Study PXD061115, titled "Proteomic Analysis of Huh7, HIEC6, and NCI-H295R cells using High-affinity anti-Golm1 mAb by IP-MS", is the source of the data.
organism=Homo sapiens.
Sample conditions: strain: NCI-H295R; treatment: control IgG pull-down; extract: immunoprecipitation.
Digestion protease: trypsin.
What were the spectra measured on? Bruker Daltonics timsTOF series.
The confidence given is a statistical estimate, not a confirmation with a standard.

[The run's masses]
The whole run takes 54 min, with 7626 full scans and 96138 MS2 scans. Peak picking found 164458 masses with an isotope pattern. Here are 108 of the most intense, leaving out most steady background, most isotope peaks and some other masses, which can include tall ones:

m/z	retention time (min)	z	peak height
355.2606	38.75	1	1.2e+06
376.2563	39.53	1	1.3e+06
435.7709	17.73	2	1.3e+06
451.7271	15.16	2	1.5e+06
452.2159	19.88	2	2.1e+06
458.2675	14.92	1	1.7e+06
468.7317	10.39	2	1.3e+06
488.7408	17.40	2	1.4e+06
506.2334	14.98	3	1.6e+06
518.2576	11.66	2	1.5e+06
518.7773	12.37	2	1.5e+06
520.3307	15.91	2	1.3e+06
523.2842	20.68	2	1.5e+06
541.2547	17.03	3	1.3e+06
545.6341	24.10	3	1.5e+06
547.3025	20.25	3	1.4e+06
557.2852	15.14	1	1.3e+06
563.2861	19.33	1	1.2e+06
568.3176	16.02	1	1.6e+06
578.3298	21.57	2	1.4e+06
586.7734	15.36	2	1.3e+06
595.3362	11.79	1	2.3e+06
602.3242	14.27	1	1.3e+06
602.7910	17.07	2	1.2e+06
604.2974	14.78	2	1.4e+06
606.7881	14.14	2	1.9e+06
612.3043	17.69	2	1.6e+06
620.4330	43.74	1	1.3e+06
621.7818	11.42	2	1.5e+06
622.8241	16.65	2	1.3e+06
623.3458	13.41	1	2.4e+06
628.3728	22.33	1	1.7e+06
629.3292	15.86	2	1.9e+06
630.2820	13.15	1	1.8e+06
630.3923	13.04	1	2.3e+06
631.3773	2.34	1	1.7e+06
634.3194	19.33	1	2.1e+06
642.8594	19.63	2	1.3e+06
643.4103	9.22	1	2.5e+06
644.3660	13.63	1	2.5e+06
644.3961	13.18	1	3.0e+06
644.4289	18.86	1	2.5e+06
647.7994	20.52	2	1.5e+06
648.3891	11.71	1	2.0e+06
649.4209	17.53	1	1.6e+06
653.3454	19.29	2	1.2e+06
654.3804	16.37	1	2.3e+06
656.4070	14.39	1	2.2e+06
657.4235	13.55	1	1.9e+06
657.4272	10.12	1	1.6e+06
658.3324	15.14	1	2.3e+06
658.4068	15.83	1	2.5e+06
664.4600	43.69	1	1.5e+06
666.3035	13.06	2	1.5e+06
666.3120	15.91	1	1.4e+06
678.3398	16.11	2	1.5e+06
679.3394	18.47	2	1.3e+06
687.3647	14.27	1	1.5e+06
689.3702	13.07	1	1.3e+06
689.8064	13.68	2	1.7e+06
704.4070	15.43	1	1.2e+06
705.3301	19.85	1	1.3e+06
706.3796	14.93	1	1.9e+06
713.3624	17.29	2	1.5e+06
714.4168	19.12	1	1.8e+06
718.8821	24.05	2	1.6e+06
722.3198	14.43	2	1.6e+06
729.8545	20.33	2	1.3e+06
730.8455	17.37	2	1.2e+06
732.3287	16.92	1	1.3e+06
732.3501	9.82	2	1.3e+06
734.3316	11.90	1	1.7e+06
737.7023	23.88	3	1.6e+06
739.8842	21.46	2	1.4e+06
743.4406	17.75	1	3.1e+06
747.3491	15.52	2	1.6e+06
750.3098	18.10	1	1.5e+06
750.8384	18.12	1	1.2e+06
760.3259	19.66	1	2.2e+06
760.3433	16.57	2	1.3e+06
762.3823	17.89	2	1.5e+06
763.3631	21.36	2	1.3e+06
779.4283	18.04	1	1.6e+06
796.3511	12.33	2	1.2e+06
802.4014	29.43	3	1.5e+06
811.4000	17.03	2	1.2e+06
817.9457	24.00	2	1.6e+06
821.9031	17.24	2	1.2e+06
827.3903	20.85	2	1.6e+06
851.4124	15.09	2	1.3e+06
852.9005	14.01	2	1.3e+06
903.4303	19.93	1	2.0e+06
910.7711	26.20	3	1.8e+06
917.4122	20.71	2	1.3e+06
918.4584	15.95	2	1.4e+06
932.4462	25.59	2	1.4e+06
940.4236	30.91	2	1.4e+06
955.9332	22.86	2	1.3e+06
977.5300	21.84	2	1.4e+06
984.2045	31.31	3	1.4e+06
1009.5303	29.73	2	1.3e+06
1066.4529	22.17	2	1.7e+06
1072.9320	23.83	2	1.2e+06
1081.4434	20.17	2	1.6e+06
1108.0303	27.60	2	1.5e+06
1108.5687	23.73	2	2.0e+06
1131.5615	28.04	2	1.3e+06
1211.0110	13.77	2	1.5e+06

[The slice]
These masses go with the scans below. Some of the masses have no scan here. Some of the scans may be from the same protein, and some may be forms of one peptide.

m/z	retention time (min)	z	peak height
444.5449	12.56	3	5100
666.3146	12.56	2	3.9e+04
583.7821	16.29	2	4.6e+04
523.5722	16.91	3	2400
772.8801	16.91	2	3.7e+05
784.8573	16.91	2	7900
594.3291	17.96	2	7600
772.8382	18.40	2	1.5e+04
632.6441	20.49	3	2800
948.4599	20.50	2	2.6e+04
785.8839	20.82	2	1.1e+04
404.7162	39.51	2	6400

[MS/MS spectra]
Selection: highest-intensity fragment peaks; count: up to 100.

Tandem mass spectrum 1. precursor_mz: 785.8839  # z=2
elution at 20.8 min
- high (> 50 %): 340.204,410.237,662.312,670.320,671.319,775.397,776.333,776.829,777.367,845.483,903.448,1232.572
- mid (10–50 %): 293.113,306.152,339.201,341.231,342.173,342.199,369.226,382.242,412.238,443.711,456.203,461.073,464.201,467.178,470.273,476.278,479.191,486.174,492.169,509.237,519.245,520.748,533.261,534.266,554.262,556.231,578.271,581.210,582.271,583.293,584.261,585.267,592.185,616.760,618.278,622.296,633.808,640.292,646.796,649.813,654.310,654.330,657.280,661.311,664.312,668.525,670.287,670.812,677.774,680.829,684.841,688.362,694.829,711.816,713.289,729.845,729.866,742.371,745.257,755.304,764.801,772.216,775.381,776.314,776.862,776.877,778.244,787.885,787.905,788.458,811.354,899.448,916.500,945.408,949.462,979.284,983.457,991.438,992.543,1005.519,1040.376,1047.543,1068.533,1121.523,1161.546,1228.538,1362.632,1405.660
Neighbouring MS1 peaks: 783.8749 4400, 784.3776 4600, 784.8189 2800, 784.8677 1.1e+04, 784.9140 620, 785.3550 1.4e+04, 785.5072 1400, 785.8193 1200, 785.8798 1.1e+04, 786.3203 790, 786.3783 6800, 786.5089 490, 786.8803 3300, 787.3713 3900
Putative IDs:
* [+26.0157]-LAQAEEQLEQETR (good)
Peaks accounted for:
y4 533.261
y5 662.312
y6 775.397
y7 903.448
y9 1161.546
y10 1232.572
y11++ 680.829
b3 339.201
b4 410.237
y7-NH3++ 443.711
a4 382.242
prec-H2O++ 776.877
prec-NH3++ 777.367

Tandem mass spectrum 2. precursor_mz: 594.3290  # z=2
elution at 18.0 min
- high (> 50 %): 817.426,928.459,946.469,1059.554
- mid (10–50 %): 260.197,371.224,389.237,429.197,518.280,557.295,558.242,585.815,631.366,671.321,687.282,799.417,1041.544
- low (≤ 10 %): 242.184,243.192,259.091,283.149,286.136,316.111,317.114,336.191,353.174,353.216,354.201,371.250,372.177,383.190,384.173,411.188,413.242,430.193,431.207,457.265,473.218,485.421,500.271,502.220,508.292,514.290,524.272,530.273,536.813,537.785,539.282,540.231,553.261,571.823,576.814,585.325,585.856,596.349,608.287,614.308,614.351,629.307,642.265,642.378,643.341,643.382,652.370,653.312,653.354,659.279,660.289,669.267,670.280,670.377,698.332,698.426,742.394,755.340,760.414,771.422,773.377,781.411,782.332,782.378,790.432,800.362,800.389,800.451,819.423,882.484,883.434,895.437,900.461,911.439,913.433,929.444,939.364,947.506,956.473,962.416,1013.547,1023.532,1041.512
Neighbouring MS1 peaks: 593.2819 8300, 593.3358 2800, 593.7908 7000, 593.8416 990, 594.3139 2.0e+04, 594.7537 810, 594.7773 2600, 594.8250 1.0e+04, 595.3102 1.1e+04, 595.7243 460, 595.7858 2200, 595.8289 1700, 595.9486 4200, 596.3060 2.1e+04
Putative IDs:
* KLEGELEELK (firm)
Peaks accounted for:
y2 260.197
y3 389.237
y4 518.280
y5 631.366
y6 760.414
y7 817.426
y8 946.469
y9 1059.554
y9++ 530.273
b2 242.184
b3 371.224
b5 557.295
b6 670.377
b7 799.417
b8 928.459
b9 1041.544
y4-H2O 500.271
y6-H2O 742.394
y7-NH3 800.389
y8-NH3 929.444
b3-H2O 353.216
b3-NH3 354.201
b5-H2O 539.282
b6-H2O 652.370
b6-NH3 653.354
b7-H2O 781.411
b8-NH3 911.439
b9-H2O 1023.532
a6 642.378
a7 771.422
a8 900.461
a9 1013.547
prec-H2O++ 585.325
prec-NH3++ 585.815
internal-EE 259.091
internal-EGE 316.111
internal-ELE 372.177
internal-LEGE 429.197

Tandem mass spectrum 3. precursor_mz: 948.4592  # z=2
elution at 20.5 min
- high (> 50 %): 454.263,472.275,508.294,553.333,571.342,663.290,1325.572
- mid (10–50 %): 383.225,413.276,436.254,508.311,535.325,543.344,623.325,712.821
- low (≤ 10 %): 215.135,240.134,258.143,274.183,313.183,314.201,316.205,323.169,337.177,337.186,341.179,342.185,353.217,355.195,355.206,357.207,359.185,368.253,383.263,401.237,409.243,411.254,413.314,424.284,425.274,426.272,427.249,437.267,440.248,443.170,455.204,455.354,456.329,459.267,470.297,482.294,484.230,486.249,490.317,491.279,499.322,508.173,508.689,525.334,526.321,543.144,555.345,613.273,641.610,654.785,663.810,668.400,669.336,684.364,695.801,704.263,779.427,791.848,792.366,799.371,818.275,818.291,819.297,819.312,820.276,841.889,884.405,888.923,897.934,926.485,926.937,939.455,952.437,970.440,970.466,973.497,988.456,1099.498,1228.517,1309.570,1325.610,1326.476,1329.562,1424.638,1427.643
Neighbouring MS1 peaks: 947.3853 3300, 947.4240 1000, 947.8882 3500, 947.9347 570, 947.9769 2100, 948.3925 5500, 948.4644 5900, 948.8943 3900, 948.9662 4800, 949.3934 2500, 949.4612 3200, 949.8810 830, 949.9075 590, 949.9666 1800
Putative IDs:
* TLVSAVPEESEMDPHVR (firm)
Peaks accounted for:
y2 274.183
y3 411.254
y4 508.294
y5 623.325
y8 970.440
y9 1099.498
y10 1228.517
y11 1325.572
y11++ 663.290
y12 1424.638
y12++ 712.821
y14++ 791.848
y16++ 897.934
b2 215.135
b3 314.201
b4 401.237
b5 472.275
b6 571.342
b7 668.400
b9 926.485
y4-NH3 491.279
y8-H2O 952.437
y11-NH3++ 654.785
y16-H2O++ 888.923
b4-H2O 383.225
b5-H2O 454.263
b6-H2O 553.333
b8-H2O 779.427
a6 543.344
prec-H2O++ 939.455
internal-VSA-H2O 240.134
internal-VSA 258.143
internal-SAVP 355.195

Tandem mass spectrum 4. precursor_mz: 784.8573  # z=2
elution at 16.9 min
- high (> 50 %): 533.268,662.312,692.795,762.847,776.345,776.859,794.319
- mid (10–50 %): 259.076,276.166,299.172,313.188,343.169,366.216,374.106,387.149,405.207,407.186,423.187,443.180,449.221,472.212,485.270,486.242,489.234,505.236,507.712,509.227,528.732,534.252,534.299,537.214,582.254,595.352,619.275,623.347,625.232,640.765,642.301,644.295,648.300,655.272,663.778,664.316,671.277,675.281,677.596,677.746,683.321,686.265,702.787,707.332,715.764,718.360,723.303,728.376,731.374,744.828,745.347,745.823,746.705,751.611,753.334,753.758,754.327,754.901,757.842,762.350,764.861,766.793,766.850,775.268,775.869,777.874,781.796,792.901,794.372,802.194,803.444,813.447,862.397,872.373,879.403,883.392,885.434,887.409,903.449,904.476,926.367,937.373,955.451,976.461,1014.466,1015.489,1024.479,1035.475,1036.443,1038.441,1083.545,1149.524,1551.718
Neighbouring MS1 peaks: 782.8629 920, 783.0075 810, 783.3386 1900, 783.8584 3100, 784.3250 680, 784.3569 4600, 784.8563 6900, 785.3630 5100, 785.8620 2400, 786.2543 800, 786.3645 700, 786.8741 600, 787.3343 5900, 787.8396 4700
Compared with scan 1, the neutral mass is about 2.05 Da lighter. Recurring here: scan 1's y4, y5 and y7.
Putative IDs:
* LAQAEEQLEQETR plus an aluminium ion in place of three protons (+23.958 Da), site not determined (good)
Peaks accounted for:
y2 276.166
y3 405.207
y4 533.268
y5 662.312
y7 903.449
y8++ 528.732
y11++ 692.795
b3 313.188
b7 794.319
b9 1036.443
y5-H2O 644.295
y7-H2O 885.434
y8-H2O 1038.441
b4-H2O 366.216
prec-H2O++ 775.869
prec-NH3++ 776.345
internal-EQE 387.149

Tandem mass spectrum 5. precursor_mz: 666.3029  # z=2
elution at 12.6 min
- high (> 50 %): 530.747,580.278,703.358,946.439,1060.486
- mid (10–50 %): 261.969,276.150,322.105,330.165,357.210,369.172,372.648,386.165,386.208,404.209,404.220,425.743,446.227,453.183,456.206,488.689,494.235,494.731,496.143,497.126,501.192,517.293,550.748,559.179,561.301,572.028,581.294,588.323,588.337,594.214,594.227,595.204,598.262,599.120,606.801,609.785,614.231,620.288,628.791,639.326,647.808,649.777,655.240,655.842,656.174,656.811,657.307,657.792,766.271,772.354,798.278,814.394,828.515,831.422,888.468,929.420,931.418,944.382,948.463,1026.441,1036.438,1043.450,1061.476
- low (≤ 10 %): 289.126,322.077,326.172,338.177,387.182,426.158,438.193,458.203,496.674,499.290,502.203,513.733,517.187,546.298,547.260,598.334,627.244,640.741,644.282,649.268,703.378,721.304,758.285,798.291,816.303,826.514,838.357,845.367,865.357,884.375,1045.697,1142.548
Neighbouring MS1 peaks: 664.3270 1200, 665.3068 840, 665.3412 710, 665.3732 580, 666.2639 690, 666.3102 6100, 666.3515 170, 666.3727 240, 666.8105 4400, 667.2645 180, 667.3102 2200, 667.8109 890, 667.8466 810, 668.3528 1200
Putative IDs:
* GDVNDQDAIQEK (firm)
Peaks accounted for:
y2 276.150
y3 404.209
y4 517.293
y5 588.337
y6 703.358
y7 831.422
y8 946.439
y9 1060.486
y9++ 530.747
y10++ 580.278
b4 386.165
b5 501.192
y3-H2O 386.208
y3-NH3 387.182
y4-H2O 499.290
y7-NH3 814.394
y8-NH3 929.420
y9-NH3 1043.450
y11-H2O++ 628.791
b8-NH3 798.291
prec-H2O++ 657.307
prec-NH3++ 657.792

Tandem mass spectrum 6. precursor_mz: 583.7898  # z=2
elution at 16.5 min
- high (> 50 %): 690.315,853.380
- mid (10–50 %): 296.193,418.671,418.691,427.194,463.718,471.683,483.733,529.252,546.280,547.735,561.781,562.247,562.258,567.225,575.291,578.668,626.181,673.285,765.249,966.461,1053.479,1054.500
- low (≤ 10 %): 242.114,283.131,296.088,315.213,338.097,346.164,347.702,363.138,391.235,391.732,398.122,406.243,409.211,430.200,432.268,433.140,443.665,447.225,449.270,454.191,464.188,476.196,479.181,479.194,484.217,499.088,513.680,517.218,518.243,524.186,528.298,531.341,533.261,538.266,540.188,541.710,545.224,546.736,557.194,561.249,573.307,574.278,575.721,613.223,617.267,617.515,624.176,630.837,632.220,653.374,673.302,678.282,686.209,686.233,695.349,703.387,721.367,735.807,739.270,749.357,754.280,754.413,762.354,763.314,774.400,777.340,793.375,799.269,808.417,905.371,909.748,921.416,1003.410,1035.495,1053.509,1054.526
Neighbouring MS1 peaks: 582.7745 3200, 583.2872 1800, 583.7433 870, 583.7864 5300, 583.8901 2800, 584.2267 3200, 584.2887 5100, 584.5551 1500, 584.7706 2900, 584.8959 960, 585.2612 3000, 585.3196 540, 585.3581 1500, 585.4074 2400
Putative IDs:
* ISLYQDNTGR (firm)
Peaks accounted for:
y4 447.225
y5 562.258
y6 690.315
y7 853.380
y7++ 427.194
y8 966.461
y8++ 483.733
y4-NH3 430.200
y5-NH3 545.224
y6-NH3 673.285
y9-H2O 1035.495
y9-H2O++ 518.243
b3-H2O 296.193

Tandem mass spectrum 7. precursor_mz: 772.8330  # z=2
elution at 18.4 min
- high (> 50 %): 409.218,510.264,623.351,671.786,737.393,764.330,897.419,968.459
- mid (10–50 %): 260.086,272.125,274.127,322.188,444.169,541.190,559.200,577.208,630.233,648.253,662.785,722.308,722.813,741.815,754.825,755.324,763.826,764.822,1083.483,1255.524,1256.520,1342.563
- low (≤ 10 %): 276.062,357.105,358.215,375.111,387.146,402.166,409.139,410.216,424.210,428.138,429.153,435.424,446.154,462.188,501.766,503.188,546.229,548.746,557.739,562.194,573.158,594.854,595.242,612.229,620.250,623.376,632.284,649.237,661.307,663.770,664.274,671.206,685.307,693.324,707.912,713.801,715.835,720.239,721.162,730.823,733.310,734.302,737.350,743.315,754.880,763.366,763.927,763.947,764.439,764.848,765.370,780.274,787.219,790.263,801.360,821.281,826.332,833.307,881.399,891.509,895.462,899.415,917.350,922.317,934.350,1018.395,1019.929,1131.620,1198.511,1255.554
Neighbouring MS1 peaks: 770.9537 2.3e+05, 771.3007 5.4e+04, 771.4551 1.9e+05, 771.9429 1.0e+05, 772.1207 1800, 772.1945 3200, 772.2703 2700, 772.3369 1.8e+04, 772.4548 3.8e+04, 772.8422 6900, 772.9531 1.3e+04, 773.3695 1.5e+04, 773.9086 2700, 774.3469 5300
Putative IDs:
* TTSGDDAC[+57.0215]NLTSFR (firm)
Peaks accounted for:
y2 322.188
y3 409.218
y4 510.264
y5 623.351
y6 737.393
y7 897.419
y8 968.459
y9 1083.483
y10 1198.511
y11 1255.524
y12 1342.563
y12++ 671.786
y13++ 722.308
b5 462.188
b6 577.208
b7 648.253
b9 922.317
y12-H2O++ 662.785
y13-NH3++ 713.801
b3-H2O 272.125
b5-H2O 444.169
b6-H2O 559.200
b7-H2O 630.233
b8-H2O 790.263
a7 620.250
prec-H2O++ 763.826
prec-NH3++ 764.330
internal-SGD 260.086
internal-SGDD 375.111
y13++ 13C 722.813

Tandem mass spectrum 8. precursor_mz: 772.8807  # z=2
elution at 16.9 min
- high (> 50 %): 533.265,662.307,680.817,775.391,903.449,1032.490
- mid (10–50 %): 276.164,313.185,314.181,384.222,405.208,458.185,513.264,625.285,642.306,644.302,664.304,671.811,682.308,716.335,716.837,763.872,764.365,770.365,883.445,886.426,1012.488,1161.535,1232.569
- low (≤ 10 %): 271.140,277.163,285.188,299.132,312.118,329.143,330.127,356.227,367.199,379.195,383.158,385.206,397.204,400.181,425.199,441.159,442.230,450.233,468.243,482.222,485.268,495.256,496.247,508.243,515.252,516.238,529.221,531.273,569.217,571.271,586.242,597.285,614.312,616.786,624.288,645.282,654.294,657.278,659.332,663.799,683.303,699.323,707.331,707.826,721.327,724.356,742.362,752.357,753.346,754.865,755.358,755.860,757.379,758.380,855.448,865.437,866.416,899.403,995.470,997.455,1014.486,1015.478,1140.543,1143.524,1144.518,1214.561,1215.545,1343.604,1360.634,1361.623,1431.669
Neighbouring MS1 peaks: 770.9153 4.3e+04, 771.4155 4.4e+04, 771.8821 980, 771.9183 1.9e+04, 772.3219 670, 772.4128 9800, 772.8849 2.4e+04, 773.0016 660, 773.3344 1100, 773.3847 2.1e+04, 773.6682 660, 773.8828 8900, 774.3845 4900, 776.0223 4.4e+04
Relative to scan 4, this peptide measures about 23.95 Da lighter. Shared peaks include scan 4's b3, y2, y3, y4, y5 and y7. Moved by the same mass, divided by the ion's charge: scan 4's b7 to 770.365, b9 to 1012.488, y11++ to 680.817.
Putative IDs:
* LAQAEEQLEQETR (firm)
Peaks accounted for:
y2 276.164
y3 405.208
y4 533.265
y5 662.307
y6 775.391
y7 903.449
y8 1032.490
y9 1161.535
y10 1232.569
y10++ 616.786
y11 1360.634
y11++ 680.817
y12 1431.669
y12++ 716.335
b3 313.185
b4 384.222
b5 513.264
b6 642.306
b7 770.365
b8 883.445
b9 1012.488
b10 1140.543
y4-H2O 515.252
y4-NH3 516.238
y5-H2O 644.302
y5-NH3 645.282
y6-H2O 757.379
y6-H2O++ 379.195
y7-NH3 886.426
y8-H2O 1014.486
y9-H2O 1143.524
y10-H2O 1214.561
y10-NH3 1215.545
y11-NH3 1343.604
y11-H2O++ 671.811
y12-H2O++ 707.331
y12-NH3++ 707.826
b4-NH3 367.199
b5-H2O 495.256
b6-NH3 625.285
b7-H2O 752.357
b8-H2O 865.437
b8-NH3 866.416
b9-NH3 995.470
a3 285.188
a4 356.227
a5 485.268
a6 614.312
a8 855.448
prec-H2O++ 763.872
prec-NH3++ 764.365
internal-AQA 271.140
internal-AEE-H2O 312.118
internal-QAE 329.143
internal-AEE 330.127
internal-AQAE 400.181
internal-QAEE 458.185
y12++ 13C 716.837
y9-H2O 13C 1144.518

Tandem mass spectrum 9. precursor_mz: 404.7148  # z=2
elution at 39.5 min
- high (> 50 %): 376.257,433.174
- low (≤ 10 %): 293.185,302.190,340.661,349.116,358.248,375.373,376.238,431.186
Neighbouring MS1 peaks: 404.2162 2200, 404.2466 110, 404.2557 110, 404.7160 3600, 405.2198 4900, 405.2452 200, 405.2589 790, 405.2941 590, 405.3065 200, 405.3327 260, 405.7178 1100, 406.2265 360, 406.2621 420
Putative IDs: none found

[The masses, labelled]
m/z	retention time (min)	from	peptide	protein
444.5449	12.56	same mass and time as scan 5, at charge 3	GDVNDQDAIQEK	MYOT
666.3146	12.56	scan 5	GDVNDQDAIQEK	MYOT
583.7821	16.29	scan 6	ISLYQDNTGR	MYOT
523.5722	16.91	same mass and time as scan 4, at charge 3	LAQAEEQLEQETR and an aluminium ion in place of three protons (+23.958 Da), position not fixed by the fragments	MYH14
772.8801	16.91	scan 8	LAQAEEQLEQETR	MYH14
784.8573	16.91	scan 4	LAQAEEQLEQETR + an aluminium ion in place of three protons (+23.958 Da) (site open)	MYH14
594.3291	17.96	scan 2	KLEGELEELK	MYH14
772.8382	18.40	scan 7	TTSGDDAC[+57.0215]NLTSFR	DOCK7
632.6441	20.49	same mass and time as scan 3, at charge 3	TLVSAVPEESEMDPHVR	DOCK7
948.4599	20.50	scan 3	TLVSAVPEESEMDPHVR	DOCK7
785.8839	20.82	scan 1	[+26.0157]-LAQAEEQLEQETR	MYH14
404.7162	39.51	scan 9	no label	-

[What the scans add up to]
- Scans 1, 2, 4 and 8: 2 peptides of Myosin-14 (MYH14, Q7Z406). These scans cover residues 1638-1647 and 1840-1852 of its 1995 residues.
- Scans 3 and 7: 2 peptides of Dedicator of cytokinesis protein 7 (DOCK7, Q96N67). These scans cover residues 98-114 and 450-463 of its 2140 residues.
- Scans 5 and 6: 2 peptides of Myotilin (MYOT, Q9UBF9). These scans cover residues 235-246 and 396-405 of its 498 residues.